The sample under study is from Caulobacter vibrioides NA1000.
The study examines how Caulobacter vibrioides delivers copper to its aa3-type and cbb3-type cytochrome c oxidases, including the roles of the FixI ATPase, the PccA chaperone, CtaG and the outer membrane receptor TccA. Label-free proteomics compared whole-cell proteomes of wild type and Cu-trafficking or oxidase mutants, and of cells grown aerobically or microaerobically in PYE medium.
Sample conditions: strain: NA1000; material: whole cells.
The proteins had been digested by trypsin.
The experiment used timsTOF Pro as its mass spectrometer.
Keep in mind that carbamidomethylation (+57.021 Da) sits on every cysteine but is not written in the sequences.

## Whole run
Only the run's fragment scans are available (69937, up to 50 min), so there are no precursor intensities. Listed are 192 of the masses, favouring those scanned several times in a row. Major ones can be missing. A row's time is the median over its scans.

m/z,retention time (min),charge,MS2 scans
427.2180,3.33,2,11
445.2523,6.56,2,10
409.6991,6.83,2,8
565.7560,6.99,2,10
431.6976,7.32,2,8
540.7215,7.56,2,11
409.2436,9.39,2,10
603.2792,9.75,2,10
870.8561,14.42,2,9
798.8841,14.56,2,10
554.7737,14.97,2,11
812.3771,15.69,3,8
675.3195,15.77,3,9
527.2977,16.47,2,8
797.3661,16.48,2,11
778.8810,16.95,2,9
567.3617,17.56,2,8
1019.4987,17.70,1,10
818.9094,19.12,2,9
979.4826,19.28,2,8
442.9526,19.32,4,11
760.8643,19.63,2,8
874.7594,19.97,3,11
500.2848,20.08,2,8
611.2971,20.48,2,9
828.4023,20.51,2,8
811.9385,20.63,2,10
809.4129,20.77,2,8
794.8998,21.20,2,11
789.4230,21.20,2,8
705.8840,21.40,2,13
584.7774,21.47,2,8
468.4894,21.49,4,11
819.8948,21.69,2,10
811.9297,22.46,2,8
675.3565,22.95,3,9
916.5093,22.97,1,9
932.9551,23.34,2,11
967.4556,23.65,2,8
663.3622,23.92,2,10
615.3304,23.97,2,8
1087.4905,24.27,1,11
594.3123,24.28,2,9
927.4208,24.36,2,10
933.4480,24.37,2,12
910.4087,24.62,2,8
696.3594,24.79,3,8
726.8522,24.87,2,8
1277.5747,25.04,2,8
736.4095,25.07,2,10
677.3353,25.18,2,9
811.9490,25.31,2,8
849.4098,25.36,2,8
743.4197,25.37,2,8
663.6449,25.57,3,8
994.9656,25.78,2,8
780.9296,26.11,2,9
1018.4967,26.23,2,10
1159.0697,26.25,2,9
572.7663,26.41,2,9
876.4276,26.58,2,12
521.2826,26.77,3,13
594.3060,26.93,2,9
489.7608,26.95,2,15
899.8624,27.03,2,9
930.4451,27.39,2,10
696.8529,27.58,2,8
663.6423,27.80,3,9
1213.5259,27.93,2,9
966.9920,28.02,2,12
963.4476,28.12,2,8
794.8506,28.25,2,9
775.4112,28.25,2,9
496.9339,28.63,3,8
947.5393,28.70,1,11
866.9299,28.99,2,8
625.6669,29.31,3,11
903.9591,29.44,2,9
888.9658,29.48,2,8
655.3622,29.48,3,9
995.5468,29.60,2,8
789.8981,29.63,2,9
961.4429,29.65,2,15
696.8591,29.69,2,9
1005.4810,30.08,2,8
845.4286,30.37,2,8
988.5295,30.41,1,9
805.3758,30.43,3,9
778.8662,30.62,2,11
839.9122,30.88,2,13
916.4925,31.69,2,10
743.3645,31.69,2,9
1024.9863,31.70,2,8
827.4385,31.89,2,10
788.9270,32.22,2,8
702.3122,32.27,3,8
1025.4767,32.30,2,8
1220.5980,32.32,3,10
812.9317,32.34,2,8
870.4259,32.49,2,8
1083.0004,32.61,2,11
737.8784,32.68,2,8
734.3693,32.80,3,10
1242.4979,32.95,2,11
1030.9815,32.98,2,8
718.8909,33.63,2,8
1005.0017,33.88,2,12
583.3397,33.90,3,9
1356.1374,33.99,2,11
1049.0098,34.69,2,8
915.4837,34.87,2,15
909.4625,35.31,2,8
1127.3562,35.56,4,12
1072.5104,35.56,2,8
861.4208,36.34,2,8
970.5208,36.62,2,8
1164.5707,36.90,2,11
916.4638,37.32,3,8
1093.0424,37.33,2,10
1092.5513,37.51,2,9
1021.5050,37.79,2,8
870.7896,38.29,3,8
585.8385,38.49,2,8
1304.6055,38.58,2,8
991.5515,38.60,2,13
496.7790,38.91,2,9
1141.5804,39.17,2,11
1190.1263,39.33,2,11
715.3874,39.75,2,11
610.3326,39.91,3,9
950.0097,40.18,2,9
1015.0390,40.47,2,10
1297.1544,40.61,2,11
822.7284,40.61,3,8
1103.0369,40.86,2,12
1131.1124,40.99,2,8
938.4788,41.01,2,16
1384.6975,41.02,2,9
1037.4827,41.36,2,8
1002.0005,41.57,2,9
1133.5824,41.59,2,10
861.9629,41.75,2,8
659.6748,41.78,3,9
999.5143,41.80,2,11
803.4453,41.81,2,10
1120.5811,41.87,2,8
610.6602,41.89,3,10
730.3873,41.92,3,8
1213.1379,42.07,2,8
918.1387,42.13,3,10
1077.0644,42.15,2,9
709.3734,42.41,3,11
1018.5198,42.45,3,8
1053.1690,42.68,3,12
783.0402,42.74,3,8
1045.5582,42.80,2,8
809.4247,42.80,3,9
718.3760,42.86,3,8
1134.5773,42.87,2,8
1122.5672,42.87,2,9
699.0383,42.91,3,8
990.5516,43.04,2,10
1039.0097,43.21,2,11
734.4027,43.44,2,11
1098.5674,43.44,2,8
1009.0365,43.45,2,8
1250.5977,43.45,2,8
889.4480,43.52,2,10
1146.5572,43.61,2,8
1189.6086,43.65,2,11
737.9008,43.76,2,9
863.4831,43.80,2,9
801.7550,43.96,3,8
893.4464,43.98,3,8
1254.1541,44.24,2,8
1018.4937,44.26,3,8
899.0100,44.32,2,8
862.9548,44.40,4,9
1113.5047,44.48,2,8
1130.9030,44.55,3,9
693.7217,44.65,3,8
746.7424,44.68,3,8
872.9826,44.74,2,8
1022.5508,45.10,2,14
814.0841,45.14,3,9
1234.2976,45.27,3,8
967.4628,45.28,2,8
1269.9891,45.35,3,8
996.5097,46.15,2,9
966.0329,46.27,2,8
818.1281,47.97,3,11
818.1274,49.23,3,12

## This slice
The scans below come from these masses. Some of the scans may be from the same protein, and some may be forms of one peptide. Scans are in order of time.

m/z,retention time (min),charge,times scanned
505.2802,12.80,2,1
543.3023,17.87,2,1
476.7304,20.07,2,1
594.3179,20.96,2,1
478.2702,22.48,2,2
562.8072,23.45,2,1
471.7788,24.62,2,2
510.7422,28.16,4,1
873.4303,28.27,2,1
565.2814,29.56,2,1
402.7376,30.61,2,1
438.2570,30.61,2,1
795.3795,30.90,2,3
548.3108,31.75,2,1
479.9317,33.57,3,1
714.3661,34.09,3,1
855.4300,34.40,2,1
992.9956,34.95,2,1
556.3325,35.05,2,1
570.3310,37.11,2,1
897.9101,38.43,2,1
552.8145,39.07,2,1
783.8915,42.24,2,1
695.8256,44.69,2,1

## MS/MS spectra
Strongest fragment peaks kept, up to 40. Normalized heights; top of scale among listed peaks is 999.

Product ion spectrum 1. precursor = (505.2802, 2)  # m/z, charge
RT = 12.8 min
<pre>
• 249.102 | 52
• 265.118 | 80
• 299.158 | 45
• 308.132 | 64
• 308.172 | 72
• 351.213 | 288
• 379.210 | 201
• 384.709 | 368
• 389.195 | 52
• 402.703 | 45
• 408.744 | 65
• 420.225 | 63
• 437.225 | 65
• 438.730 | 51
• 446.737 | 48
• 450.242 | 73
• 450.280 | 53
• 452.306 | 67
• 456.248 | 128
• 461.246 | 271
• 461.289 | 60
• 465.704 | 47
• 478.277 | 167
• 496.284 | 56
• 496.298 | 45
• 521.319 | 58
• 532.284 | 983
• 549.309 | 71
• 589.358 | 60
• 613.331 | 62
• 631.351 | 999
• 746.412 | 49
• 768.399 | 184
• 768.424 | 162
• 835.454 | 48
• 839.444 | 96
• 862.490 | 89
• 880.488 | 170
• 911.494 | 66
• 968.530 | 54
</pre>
Possible sequences:
- VAAHVAGAASR, probability 0.99
Protein: DNA repair protein RecO (recO, B8GVD0)
Ions assigned: int(AHV) at 308.172, a4+ at 351.213, b4+ at 379.210, y8++ at 384.709, y9++ at 420.225, y10-H2O++ at 446.737, a5+ at 450.280, y5+ at 461.246, b5+ at 478.277, precursor-H2O++ at 496.284, a6+ at 521.319, y6+ at 532.284, b6+ at 549.309, y7-H2O+ at 613.331, y7+ at 631.351, y8+ at 768.399, b10+ at 835.454, y9+ at 839.444

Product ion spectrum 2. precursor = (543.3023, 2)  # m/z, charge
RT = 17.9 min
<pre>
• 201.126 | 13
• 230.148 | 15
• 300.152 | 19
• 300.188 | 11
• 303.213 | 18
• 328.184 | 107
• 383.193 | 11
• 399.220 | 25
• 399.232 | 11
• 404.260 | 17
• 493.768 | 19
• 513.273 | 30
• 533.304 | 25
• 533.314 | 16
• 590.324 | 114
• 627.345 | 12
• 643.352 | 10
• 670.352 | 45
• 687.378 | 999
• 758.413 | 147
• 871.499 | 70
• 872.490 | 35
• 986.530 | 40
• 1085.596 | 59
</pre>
Possible sequences:
- VDLAPGETKR, probability 0.99
Protein: Beta-glucosidase (CCNA_01832, A0A0H3C8A9)
Ions assigned: int(TK) at 230.148, int(DLA) at 300.152, a3+ at 300.188, y2+ at 303.213, b3+ at 328.184, b4+ at 399.220, y3+ at 404.260, y9++ at 493.768, y4+ at 533.304, y5+ at 590.324, y6-NH3+ at 670.352, y6+ at 687.378, y7+ at 758.413, y8+ at 871.499, y9+ at 986.530, precursor+ at 1085.596

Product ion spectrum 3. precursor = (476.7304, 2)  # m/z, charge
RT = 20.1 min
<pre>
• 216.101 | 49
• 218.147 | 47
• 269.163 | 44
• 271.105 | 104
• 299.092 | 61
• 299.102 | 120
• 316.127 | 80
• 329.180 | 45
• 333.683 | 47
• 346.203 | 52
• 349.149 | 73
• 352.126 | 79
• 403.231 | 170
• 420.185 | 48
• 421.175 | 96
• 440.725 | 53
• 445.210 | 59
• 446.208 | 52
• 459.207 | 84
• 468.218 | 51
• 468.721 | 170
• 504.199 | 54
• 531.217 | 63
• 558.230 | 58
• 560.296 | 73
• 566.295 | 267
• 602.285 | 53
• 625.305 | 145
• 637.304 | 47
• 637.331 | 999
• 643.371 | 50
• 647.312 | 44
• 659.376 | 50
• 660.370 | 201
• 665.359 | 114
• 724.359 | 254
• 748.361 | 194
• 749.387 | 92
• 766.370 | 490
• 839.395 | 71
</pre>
Possible sequences:
- WEAYGQAK, probability 0.99
Protein: Probable oxidoreductase (CCNA_00403, A0A0H3C6R5)
Ions assigned: y2+ at 218.147, b2+ at 316.127, y3-NH3+ at 329.180, y3+ at 346.203, int(YGQ) at 349.149, y4+ at 403.231, int(AYGQ) at 420.185, precursor-NH3++ at 468.218, y5+ at 566.295, y6+ at 637.331, y7-H2O+ at 748.361, y7+ at 766.370

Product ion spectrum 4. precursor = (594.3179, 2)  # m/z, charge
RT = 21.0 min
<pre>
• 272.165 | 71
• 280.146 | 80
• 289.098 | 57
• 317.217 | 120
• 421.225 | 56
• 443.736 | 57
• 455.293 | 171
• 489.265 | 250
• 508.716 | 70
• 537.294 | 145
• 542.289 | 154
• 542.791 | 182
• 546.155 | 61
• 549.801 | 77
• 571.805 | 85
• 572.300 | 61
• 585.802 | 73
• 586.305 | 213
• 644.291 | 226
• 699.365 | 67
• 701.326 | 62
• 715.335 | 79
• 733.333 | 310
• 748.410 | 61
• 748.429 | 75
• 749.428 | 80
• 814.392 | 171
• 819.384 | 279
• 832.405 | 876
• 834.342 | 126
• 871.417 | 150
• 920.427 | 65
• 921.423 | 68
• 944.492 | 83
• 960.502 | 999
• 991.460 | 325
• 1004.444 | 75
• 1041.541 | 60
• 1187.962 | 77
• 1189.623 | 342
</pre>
Possible sequences:
- NLKVEDGDGLK, probability 0.99
Protein: Beta-glucosidase (CCNA_01832, A0A0H3C8A9)
Ions assigned: y3+ at 317.217, b4+ at 455.293, y5+ at 489.265, y10++ at 537.294, precursor-NH3++ at 585.802, b6+ at 699.365, y7-H2O+ at 715.335, y7+ at 733.333, y8-H2O+ at 814.392, y8+ at 832.405, b8+ at 871.417, y9+ at 960.502

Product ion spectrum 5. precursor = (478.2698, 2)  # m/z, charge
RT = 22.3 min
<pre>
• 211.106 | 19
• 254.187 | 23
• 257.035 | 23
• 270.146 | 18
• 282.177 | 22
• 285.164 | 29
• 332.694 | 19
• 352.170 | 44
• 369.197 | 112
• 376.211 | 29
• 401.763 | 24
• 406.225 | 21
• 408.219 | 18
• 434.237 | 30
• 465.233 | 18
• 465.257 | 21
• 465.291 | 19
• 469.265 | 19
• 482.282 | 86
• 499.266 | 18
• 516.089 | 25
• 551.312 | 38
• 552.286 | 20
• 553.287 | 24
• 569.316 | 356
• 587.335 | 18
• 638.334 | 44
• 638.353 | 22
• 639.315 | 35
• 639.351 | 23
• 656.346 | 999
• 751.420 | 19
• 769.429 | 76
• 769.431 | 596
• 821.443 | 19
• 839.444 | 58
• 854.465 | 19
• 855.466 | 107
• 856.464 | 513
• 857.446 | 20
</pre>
Possible sequences:
- VSLSSIGHR, probability 0.99
Protein: Probable oxidoreductase (CCNA_00403, A0A0H3C6R5)
Ions assigned: b3-H2O+ at 282.177, y5++ at 285.164, y3-NH3+ at 352.170, y3+ at 369.197, y7-H2O++ at 376.211, y4-NH3+ at 465.257, precursor-H2O++ at 469.265, y4+ at 482.282, y5-H2O+ at 551.312, y5-NH3+ at 552.286, y5+ at 569.316, b6+ at 587.335, y6-H2O+ at 638.334, y6-NH3+ at 639.315, y6+ at 656.346, y7-H2O+ at 751.420, y7+ at 769.431, y8-NH3+ at 839.444, y8+ at 856.464

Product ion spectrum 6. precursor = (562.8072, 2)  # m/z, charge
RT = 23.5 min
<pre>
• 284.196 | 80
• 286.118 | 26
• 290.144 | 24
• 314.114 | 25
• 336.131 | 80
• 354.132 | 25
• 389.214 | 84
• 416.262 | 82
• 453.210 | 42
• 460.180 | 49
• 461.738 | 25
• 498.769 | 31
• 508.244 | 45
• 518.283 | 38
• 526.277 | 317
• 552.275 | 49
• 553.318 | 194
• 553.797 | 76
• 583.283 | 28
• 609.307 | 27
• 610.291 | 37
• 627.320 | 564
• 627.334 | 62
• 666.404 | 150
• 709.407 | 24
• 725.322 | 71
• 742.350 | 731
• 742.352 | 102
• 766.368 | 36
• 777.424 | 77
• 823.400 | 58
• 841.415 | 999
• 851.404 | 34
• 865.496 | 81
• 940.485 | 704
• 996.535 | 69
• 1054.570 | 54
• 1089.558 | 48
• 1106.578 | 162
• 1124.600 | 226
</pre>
Possible sequences:
- ALVVDTHVDR, probability 0.99
Protein: Endonuclease III (CCNA_02355, A0A0H3C8V2)
Ions assigned: b3+ at 284.196, y2+ at 290.144, y3+ at 389.214, int(VDTH) at 453.210, y8-H2O++ at 461.738, y9-H2O++ at 518.283, y4+ at 526.277, precursor-H2O++ at 553.797, y5-H2O+ at 609.307, y5-NH3+ at 610.291, y5+ at 627.320, y6-NH3+ at 725.322, y6+ at 742.350, y7-H2O+ at 823.400, y7+ at 841.415, y8+ at 940.485, precursor+ at 1124.600

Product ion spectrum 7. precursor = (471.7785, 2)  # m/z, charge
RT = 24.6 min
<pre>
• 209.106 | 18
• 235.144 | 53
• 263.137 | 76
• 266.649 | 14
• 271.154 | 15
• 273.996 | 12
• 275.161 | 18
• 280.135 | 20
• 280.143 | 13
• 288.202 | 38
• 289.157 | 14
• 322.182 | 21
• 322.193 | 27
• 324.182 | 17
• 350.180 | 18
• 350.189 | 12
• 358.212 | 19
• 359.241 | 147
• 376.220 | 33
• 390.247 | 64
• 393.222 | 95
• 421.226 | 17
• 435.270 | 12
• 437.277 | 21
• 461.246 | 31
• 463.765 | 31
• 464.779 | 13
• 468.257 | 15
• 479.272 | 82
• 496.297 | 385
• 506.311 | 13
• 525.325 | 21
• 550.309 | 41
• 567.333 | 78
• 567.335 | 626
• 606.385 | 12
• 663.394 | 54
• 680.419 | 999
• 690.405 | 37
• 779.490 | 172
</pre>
Possible sequences:
- YVLAHALR, probability 0.99
Protein: 16S rRNA m(2)G 1207 methyltransferase RsmC (CCNA_01914, A0A0H3C929)
Ions assigned: a2+ at 235.144, b2+ at 263.137, y2+ at 288.202, b3-H2O+ at 358.212, y3+ at 359.241, b3+ at 376.220, y7++ at 390.247, int(LAHA) at 393.222, y4-NH3+ at 479.272, y4+ at 496.297, y5-NH3+ at 550.309, y5+ at 567.335, y6-NH3+ at 663.394, y6+ at 680.419, y7+ at 779.490

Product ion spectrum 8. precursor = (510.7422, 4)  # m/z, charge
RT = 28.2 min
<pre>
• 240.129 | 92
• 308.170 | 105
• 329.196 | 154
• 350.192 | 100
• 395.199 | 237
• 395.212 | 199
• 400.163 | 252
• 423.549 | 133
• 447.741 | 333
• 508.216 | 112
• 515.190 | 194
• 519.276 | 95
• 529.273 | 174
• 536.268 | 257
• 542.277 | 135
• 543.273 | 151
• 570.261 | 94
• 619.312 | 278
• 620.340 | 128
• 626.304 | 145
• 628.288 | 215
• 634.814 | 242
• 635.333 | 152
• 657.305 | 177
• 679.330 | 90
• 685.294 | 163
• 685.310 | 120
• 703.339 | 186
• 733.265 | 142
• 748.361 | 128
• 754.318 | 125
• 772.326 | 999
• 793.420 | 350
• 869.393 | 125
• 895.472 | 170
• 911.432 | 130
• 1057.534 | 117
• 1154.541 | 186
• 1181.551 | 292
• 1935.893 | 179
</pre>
Possible sequences:
- SGIHFDDPNYTTRPYEK, probability 0.99
Protein: Probable oxidoreductase (CCNA_00403, A0A0H3C6R5)
Ions assigned: int(GIH) at 308.170, b4+ at 395.199, int(HFD) at 400.163, y10+++ at 423.549, y7++ at 447.741, int(HFDD) at 515.190, y8++ at 529.273, y4+ at 536.268, b5+ at 542.277, y10-NH3++ at 626.304, y10++ at 634.814, b6+ at 657.305, b7-H2O+ at 754.318, b7+ at 772.326, y6+ at 793.420, b8+ at 869.393, y8+ at 1057.534, y9-NH3+ at 1154.541, y16-NH3+ at 1935.893

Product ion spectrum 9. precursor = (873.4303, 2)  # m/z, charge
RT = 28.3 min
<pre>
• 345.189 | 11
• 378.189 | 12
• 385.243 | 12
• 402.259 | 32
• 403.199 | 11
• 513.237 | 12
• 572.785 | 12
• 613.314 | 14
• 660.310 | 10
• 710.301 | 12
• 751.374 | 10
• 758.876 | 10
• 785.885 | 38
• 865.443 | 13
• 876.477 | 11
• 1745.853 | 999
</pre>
Possible sequences:
- ASAPGFAEQAAIDDARR, probability 0.60
- another sequence or form, probability 0.40
Protein: Beta-glucosidase (CCNA_01832, A0A0H3C8A9), if the peptide is right
Ions assigned: y3+ at 402.259, b6-H2O+ at 513.237, y10++ at 572.785, y14++ at 758.876, y15-NH3++ at 785.885, precursor+ at 1745.853

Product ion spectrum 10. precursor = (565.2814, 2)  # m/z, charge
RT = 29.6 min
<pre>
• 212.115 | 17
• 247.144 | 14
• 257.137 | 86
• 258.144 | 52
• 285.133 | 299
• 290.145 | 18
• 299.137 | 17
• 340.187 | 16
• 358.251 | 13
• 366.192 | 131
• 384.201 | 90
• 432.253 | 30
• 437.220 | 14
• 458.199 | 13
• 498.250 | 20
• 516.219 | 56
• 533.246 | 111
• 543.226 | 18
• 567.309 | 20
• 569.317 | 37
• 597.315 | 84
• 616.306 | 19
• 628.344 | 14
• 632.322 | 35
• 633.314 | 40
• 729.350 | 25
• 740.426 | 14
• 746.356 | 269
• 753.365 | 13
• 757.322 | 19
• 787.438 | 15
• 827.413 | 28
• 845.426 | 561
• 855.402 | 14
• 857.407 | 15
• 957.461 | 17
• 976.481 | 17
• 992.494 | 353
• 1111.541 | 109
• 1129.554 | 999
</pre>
Possible sequences:
- HFVNVWGDR, probability 0.99
Protein: Probable oxidoreductase (CCNA_00403, A0A0H3C6R5)
Ions assigned: int(FV) at 247.144, a2+ at 257.137, b2+ at 285.133, y2+ at 290.145, b3-H2O+ at 366.192, b3+ at 384.201, b4+ at 498.250, y4-NH3+ at 516.219, y4+ at 533.246, a5+ at 569.317, b5+ at 597.315, y5+ at 632.322, y6+ at 746.356, y7-H2O+ at 827.413, y7+ at 845.426, y8+ at 992.494, precursor+ at 1129.554

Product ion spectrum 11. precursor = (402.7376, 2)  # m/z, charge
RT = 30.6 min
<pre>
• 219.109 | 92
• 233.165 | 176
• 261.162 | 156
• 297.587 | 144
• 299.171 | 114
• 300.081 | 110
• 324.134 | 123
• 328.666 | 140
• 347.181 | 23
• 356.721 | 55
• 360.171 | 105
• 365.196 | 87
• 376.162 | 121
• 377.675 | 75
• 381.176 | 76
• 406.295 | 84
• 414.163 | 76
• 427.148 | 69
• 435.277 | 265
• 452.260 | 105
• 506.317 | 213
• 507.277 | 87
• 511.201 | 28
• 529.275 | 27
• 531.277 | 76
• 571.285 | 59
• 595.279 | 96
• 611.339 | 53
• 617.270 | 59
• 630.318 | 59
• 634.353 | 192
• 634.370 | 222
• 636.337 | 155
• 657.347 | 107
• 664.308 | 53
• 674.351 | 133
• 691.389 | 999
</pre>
Possible sequences:
- LGQAFIR, probability 0.95
Protein: 16S rRNA m(2)G 1207 methyltransferase RsmC (CCNA_01914, A0A0H3C929)
Ions assigned: int(FI-CO) at 233.165, int(FI) at 261.162, b3+ at 299.171, y3+ at 435.277, y4+ at 506.317, y5+ at 634.370, y6-NH3+ at 674.351, y6+ at 691.389

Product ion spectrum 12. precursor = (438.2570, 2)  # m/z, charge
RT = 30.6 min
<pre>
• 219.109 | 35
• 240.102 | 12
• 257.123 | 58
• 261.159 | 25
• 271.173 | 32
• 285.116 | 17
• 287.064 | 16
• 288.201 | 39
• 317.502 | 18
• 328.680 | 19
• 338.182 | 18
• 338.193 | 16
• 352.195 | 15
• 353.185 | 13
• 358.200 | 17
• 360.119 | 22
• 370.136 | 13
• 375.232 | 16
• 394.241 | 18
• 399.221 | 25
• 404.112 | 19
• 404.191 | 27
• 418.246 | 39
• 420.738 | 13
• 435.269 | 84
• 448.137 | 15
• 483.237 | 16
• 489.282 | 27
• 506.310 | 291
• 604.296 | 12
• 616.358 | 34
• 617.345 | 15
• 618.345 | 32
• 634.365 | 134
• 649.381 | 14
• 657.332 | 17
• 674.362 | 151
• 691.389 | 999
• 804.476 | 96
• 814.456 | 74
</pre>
Against scan 11, the neutral mass is about 71.04 Da heavier. Recurring here: that scan's y3+, y4+, y5+ and y6+.
Possible sequences:
- ALGQAFIR, probability 0.99
Protein: 16S rRNA m(2)G 1207 methyltransferase RsmC (CCNA_01914, A0A0H3C929)
Ions assigned: int(GQA) at 257.123, int(FI) at 261.159, y2-NH3+ at 271.173, y2+ at 288.201, b4-H2O+ at 352.195, b4-NH3+ at 353.185, int(GQAF) at 404.191, y3-NH3+ at 418.246, y3+ at 435.269, y4-NH3+ at 489.282, y4+ at 506.310, y5-NH3+ at 617.345, y5+ at 634.365, y6-NH3+ at 674.362, y6+ at 691.389, y7+ at 804.476

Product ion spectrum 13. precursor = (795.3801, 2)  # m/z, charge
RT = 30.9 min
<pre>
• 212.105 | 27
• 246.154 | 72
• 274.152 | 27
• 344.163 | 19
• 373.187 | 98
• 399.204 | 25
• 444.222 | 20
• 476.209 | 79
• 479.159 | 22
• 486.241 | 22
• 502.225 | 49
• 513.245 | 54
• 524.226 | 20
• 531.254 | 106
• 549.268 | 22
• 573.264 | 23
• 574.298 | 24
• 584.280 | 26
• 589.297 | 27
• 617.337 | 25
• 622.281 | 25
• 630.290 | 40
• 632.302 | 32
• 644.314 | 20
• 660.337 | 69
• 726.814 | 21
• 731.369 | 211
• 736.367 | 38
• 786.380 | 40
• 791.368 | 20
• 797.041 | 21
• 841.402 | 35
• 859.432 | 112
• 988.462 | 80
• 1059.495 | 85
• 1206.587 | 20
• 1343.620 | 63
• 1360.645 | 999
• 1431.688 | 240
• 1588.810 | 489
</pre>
Possible sequences:
- ASAPGFAEQAAIDDAR, probability 0.99
Protein: Beta-glucosidase (CCNA_01832, A0A0H3C8A9)
Ions assigned: b3-H2O+ at 212.105, y2+ at 246.154, int(APGF) at 373.187, y4+ at 476.209, b6-H2O+ at 513.245, b6+ at 531.254, b7-H2O+ at 584.280, y5+ at 589.297, int(PGFAEQ) at 630.290, y12++ at 632.302, y6+ at 660.337, y7+ at 731.369, precursor-H2O++ at 786.380, y8-H2O+ at 841.402, y8+ at 859.432, y9+ at 988.462, y10+ at 1059.495, y11+ at 1206.587, y13-NH3+ at 1343.620, y13+ at 1360.645, y14+ at 1431.688

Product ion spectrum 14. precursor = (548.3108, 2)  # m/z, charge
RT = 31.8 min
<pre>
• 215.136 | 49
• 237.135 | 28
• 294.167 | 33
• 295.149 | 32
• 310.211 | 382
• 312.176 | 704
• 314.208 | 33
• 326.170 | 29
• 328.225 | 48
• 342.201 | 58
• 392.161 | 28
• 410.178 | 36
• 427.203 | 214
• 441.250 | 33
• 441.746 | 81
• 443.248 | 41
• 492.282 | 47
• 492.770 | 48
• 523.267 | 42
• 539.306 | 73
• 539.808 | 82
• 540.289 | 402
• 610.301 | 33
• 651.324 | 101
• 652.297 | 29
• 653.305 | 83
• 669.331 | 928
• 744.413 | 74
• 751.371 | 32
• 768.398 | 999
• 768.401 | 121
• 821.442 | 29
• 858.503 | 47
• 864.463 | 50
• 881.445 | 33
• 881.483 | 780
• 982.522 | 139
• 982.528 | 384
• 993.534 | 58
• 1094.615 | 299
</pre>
Possible sequences:
- LTLVELDHR, probability 0.99
Protein: 16S rRNA m(2)G 1207 methyltransferase RsmC (CCNA_01914, A0A0H3C929)
Ions assigned: b2+ at 215.136, y2-H2O+ at 294.167, y2-NH3+ at 295.149, b3-H2O+ at 310.211, y2+ at 312.176, int(TLV) at 314.208, y5-H2O++ at 326.170, b3+ at 328.225, int(LVE) at 342.201, y3-NH3+ at 410.178, y3+ at 427.203, y7++ at 441.250, int(TLVE) at 443.248, y4-NH3+ at 523.267, precursor-H2O++ at 539.306, precursor-NH3++ at 539.808, y4+ at 540.289, y5-H2O+ at 651.324, y5-NH3+ at 652.297, y5+ at 669.331, y6-NH3+ at 751.371, y6+ at 768.401, y7-NH3+ at 864.463, y7+ at 881.483, y8+ at 982.528

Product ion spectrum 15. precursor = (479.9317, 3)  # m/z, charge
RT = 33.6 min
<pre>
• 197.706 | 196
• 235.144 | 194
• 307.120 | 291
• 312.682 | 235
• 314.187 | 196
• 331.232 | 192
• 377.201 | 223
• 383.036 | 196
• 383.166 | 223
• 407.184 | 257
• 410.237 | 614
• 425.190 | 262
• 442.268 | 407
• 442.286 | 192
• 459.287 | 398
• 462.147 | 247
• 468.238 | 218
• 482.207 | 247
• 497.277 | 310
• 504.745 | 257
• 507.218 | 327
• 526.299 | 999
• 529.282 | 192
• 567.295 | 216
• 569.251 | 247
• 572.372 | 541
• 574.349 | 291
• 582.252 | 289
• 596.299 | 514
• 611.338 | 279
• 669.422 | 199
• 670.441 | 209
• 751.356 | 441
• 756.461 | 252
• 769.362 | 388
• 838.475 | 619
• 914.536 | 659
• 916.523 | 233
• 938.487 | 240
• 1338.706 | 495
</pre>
Possible sequences:
- VTWHASSPLQAIK, probability 0.99
Protein: Beta-glucosidase (CCNA_01832, A0A0H3C8A9)
Ions assigned: y3+ at 331.232, int(HASS) at 383.166, int(PLQA) at 410.237, int(TWH) at 425.190, y4-NH3+ at 442.268, y4+ at 459.287, y10++ at 526.299, y5+ at 572.372, y6+ at 669.422, b7-H2O+ at 751.356, y7+ at 756.461, b7+ at 769.362, y9+ at 914.536, y12+ at 1338.706

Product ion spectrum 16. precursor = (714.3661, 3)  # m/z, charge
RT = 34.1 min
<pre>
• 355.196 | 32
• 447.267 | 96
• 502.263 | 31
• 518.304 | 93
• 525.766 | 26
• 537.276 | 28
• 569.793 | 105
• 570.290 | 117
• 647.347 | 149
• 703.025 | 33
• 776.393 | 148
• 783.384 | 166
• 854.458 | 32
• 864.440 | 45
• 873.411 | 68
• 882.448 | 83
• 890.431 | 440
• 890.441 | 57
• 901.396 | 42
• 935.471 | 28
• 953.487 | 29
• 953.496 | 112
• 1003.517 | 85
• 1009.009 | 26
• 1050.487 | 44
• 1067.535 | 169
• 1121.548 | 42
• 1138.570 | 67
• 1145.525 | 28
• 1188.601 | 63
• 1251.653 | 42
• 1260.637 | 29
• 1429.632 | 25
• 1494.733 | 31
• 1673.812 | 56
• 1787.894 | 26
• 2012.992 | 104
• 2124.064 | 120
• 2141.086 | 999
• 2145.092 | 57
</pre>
Possible sequences:
- KPELGEEVANAINEEAGSKR, probability 0.99
Protein: Probable oxidoreductase (CCNA_00403, A0A0H3C6R5)
Ions assigned: b3+ at 355.196, y4+ at 447.267, y9++ at 502.263, y5+ at 518.304, b10-NH3++ at 525.766, b11++ at 569.793, b11++ isotope at 570.290, y6+ at 647.347, y7+ at 776.393, b7+ at 783.384, a8+ at 854.458, b8-H2O+ at 864.440, y8-NH3+ at 873.411, b8+ at 882.448, y8+ at 890.431, b9-H2O+ at 935.471, b9+ at 953.496, y9+ at 1003.517, b10+ at 1067.535, b11-NH3+ at 1121.548, b11+ at 1138.570, y11+ at 1188.601, b12+ at 1251.653, b14+ at 1494.733, y16+ at 1673.812, y19+ at 2012.992, precursor+ at 2141.086

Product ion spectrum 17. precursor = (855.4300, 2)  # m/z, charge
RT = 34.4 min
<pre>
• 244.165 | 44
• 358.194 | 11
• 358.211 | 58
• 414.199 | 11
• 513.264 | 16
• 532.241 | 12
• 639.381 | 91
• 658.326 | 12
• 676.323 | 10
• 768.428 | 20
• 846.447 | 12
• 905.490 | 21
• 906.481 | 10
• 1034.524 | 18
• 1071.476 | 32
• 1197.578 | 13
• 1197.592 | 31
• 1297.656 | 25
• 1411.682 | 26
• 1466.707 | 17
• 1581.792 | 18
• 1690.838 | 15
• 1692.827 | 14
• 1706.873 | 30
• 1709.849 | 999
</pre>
Possible sequences:
- GAGLDVYEHEPAINPK, probability 0.99
Protein: Gluconate 2-dehydrogenase/glyoxylate reductase/hydroxypyruvate reductase (CCNA_03838, A0A0H3CE75)
Ions assigned: y2+ at 244.165, y3+ at 358.211, b5+ at 414.199, b6+ at 513.264, y6+ at 639.381, b7-H2O+ at 658.326, b7+ at 676.323, y7+ at 768.428, y8+ at 905.490, y9+ at 1034.524, b10+ at 1071.476, y10+ at 1197.592, y12+ at 1411.682, b14+ at 1466.707, y14+ at 1581.792, precursor+ at 1709.849

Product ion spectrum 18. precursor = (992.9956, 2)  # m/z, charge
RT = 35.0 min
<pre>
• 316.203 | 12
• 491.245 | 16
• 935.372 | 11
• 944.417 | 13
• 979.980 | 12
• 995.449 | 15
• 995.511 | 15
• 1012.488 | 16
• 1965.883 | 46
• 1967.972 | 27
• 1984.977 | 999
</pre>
Possible sequences:
- KPELGEEVANAINEEAGSK, probability 0.60
- another sequence or form, probability 0.40
Protein: Probable oxidoreductase (CCNA_00403, A0A0H3C6R5), if the peptide is right
Ions assigned: y5+ at 491.245, precursor+ at 1984.977

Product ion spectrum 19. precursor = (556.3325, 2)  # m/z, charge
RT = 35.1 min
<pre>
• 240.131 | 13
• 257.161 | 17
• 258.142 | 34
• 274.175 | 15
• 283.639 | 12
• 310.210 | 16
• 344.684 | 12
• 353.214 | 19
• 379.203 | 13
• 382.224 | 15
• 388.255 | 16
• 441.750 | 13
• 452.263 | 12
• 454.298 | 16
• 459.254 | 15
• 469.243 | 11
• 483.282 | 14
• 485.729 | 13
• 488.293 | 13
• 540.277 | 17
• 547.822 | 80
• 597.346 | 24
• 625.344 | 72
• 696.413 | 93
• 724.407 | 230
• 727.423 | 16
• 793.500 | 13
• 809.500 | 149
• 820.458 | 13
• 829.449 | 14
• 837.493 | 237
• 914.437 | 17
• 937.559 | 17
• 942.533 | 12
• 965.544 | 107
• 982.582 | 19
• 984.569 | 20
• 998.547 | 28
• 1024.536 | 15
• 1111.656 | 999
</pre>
Possible sequences:
- RPQVSGVIQK, probability 0.98
Protein: Periplasmic multidrug efflux lipoprotein (CCNA_00851, A0A0H3C5Q7)
Ions assigned: y2-H2O+ at 257.161, y2-NH3+ at 258.142, b3+ at 382.224, y3+ at 388.255, int(PQVSG) at 469.243, b9++ at 483.282, precursor-NH3++ at 547.822, a6+ at 597.346, b6+ at 625.344, a7+ at 696.413, b7+ at 724.407, a8+ at 809.500, b8-NH3+ at 820.458, b8+ at 837.493, y9-H2O+ at 937.559, b9+ at 965.544, precursor+ at 1111.656

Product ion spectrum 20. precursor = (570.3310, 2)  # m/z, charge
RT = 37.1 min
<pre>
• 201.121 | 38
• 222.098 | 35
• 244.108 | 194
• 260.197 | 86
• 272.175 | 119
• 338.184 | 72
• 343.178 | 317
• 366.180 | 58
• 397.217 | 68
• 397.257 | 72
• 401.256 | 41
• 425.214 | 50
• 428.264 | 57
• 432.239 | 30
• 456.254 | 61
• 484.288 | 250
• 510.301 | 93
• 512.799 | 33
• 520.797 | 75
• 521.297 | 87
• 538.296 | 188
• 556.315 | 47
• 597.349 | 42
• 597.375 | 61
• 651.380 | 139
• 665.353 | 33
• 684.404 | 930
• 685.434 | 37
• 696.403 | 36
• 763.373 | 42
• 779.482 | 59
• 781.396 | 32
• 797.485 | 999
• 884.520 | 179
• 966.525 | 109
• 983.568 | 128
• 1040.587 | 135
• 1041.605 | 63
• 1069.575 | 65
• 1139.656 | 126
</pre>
Possible sequences:
- VGWLSLSHLK, probability 0.99
Protein: Endonuclease III (CCNA_02355, A0A0H3C8V2)
Ions assigned: int(LS) at 201.121, int(GW) at 244.108, y2+ at 260.197, int(LSH) at 338.184, b3+ at 343.178, y3+ at 397.257, int(SLSH) at 425.214, y4+ at 484.288, y9++ at 520.797, y9++ isotope at 521.297, y5+ at 597.375, y6+ at 684.404, y7-H2O+ at 779.482, y7+ at 797.485, y8+ at 983.568, y9+ at 1040.587, precursor+ at 1139.656

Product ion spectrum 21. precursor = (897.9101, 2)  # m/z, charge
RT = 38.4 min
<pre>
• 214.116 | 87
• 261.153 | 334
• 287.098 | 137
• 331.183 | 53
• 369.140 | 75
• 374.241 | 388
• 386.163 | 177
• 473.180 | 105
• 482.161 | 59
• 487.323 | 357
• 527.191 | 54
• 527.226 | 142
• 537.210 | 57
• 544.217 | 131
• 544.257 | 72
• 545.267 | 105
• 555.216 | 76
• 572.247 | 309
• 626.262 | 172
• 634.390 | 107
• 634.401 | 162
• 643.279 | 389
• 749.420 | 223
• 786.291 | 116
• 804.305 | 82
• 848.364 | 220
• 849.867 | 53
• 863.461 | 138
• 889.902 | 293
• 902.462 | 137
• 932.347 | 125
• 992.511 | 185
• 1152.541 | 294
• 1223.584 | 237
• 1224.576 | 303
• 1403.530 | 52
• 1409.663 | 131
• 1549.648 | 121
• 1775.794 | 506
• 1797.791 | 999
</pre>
Possible sequences:
- VNGDWACENDFLLNK, probability 0.99
Protein: Beta-glucosidase (CCNA_01832, A0A0H3C8A9)
Ions assigned: b2+ at 214.116, y2+ at 261.153, int(NGD) at 287.098, b4-NH3+ at 369.140, y3+ at 374.241, b4+ at 386.163, int(NGDW) at 473.180, y4+ at 487.323, b5-NH3+ at 555.216, b5+ at 572.247, b6-NH3+ at 626.262, y5+ at 634.390, b6+ at 643.279, y6+ at 749.420, b7-NH3+ at 786.291, y14++ at 848.364, y7+ at 863.461, b8+ at 932.347, y8+ at 992.511, y9+ at 1152.541, y10+ at 1223.584, y11+ at 1409.663

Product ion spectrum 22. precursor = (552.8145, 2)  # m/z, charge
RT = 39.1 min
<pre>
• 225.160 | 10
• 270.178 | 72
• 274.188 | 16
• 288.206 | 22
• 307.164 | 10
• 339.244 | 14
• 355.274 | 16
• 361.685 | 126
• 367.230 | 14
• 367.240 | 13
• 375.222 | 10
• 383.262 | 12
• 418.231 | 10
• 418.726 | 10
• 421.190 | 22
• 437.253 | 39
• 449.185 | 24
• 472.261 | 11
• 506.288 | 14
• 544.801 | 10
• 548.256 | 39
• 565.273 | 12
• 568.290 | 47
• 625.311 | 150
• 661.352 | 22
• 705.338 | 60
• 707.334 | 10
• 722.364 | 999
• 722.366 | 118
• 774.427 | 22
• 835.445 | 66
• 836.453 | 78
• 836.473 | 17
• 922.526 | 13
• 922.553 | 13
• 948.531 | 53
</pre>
Possible sequences:
- GVLLPGMYVR, probability 0.99
Protein: Periplasmic multidrug efflux lipoprotein (CCNA_00851, A0A0H3C5Q7)
Ions assigned: b3+ at 270.178, y2+ at 274.188, y6++ at 361.685, b4+ at 383.262, y7++ at 418.231, y3+ at 437.253, int(PGMY) at 449.185, int(PGMYV) at 548.256, y4+ at 568.290, y5+ at 625.311, y6-NH3+ at 705.338, y6+ at 722.366, y7+ at 835.445, y8+ at 948.531

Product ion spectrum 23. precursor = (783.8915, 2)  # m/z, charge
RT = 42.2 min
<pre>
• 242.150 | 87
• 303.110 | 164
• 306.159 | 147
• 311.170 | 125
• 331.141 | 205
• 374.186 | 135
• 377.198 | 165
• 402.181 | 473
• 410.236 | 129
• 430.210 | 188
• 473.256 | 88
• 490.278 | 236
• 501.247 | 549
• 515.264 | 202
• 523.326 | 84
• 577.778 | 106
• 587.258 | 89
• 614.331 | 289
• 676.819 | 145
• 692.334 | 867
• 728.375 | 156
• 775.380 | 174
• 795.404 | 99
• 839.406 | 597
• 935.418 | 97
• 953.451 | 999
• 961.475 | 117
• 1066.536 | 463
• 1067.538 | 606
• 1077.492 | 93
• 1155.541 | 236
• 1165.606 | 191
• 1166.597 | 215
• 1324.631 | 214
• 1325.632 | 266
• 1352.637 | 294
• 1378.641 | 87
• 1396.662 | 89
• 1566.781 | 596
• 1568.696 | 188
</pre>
Possible sequences:
- VAACVLNFSDLAMR, probability 0.99
Protein: Endonuclease III (CCNA_02355, A0A0H3C8V2)
Ions assigned: b3+ at 242.150, int(AAC) at 303.110, y2+ at 306.159, int(ACV) at 331.141, a4+ at 374.186, y3+ at 377.198, b4+ at 402.181, y4-NH3+ at 473.256, y4+ at 490.278, b5+ at 501.247, b6+ at 614.331, y6+ at 692.334, b7+ at 728.375, precursor-NH3++ at 775.380, y7+ at 839.406, y8+ at 953.451, y9+ at 1066.536, y9+ isotope at 1067.538, b10+ at 1077.492, y10+ at 1165.606, y11+ at 1325.632, y12-H2O+ at 1378.641, y12+ at 1396.662, precursor+ at 1566.781

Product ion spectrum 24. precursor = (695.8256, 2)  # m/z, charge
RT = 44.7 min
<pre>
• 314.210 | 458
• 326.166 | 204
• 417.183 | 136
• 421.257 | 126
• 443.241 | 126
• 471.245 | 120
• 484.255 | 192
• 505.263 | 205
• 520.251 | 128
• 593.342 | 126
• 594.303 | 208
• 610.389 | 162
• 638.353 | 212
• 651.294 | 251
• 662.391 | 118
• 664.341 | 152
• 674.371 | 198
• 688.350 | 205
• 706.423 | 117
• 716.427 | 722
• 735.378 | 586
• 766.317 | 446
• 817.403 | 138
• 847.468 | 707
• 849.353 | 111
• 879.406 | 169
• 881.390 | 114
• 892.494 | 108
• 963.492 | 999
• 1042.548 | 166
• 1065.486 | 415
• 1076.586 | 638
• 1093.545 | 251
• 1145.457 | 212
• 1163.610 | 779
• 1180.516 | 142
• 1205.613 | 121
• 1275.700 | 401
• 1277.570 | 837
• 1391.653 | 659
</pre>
Possible sequences:
- IPDWLDMDMVR, probability 0.99
Protein: ER-bound oxygenase mpaB/mpaB'/Rubber oxygenase catalytic domain-containing protein (CCNA_00958, A0A0H3C887)
Ions assigned: b3+ at 326.166, y4+ at 520.251, y5+ at 651.294, y6+ at 766.317, y7+ at 879.406, y8+ at 1065.486, y9+ at 1180.516, y10+ at 1277.570
Looks chimeric with: LLSLDMGSLIAGAK [z=2] - b3+ at 314.210, y8+ at 716.427, y9+ at 847.468, y13+ at 1275.700

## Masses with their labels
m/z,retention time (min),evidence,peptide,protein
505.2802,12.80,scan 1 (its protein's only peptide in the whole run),VAAHVAGAASR,recO (rests on one peptide)
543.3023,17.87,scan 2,VDLAPGETKR,Beta-glucosidase (A0A0H3C8A9)
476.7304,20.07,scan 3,WEAYGQAK,Probable oxidoreductase (A0A0H3C6R5)
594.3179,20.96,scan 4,NLKVEDGDGLK,Beta-glucosidase (A0A0H3C8A9)
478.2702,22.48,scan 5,VSLSSIGHR,Probable oxidoreductase (A0A0H3C6R5)
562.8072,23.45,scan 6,ALVVDTHVDR,Endonuclease III (A0A0H3C8V2)
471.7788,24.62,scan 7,YVLAHALR,16S rRNA m(2)G 1207 methyltransferase RsmC (A0A0H3C929)
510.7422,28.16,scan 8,SGIHFDDPNYTTRPYEK,Probable oxidoreductase (A0A0H3C6R5)
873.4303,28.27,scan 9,ASAPGFAEQAAIDDARR (uncertain),"Beta-glucosidase (A0A0H3C8A9), if the peptide is right"
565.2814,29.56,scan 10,HFVNVWGDR,Probable oxidoreductase (A0A0H3C6R5)
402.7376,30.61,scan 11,LGQAFIR,16S rRNA m(2)G 1207 methyltransferase RsmC (A0A0H3C929)
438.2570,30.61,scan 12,ALGQAFIR,16S rRNA m(2)G 1207 methyltransferase RsmC (A0A0H3C929)
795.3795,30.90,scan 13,ASAPGFAEQAAIDDAR,Beta-glucosidase (A0A0H3C8A9)
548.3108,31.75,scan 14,LTLVELDHR,16S rRNA m(2)G 1207 methyltransferase RsmC (A0A0H3C929)
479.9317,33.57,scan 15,VTWHASSPLQAIK,Beta-glucosidase (A0A0H3C8A9)
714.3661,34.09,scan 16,KPELGEEVANAINEEAGSKR,Probable oxidoreductase (A0A0H3C6R5)
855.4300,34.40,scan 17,GAGLDVYEHEPAINPK,Gluconate 2-dehydrogenase/glyoxylate reductase/hydroxypyruvate reductase (A0A0H3CE75)
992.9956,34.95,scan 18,KPELGEEVANAINEEAGSK (uncertain),"Probable oxidoreductase (A0A0H3C6R5), if the peptide is right"
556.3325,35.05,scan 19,RPQVSGVIQK,Periplasmic multidrug efflux lipoprotein (A0A0H3C5Q7)
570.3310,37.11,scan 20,VGWLSLSHLK,Endonuclease III (A0A0H3C8V2)
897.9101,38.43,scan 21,VNGDWACENDFLLNK,Beta-glucosidase (A0A0H3C8A9)
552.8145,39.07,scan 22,GVLLPGMYVR,Periplasmic multidrug efflux lipoprotein (A0A0H3C5Q7)
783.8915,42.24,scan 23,VAACVLNFSDLAMR,Endonuclease III (A0A0H3C8V2)
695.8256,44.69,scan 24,IPDWLDMDMVR,ER-bound oxygenase mpaB/mpaB'/Rubber oxygenase catalytic domain-containing protein (A0A0H3C887)

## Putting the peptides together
- Scans 2, 4, 13, 15 and 21: 5 peptides of Beta-glucosidase (CCNA_01832, A0A0H3C8A9). These scans cover residues 262-276, 445-457, 586-601, 652-662 and 700-709 of its 762 residues. Scan 9 may belong here too.
- Scans 3, 5, 8, 10 and 16: 5 peptides of Probable oxidoreductase (CCNA_00403, A0A0H3C6R5). These scans cover residues 59-78, 94-102, 161-169 and 171-195 of its 323 residues. Scan 18 may belong here too.
- Scans 6, 20 and 23: 3 peptides of Endonuclease III (CCNA_02355, A0A0H3C8V2). These scans cover residues 105-114 and 135-158 of its 241 residues.
- Scans 7, 11, 12 and 14: 4 peptides of 16S rRNA m(2)G 1207 methyltransferase RsmC (CCNA_01914, A0A0H3C929). These scans cover residues 60-67, 191-199 and 246-253 of its 302 residues.
- Scans 19 and 22: 2 peptides of Periplasmic multidrug efflux lipoprotein (CCNA_00851, A0A0H3C5Q7). These scans cover residues 71-80 and 286-295 of its 388 residues.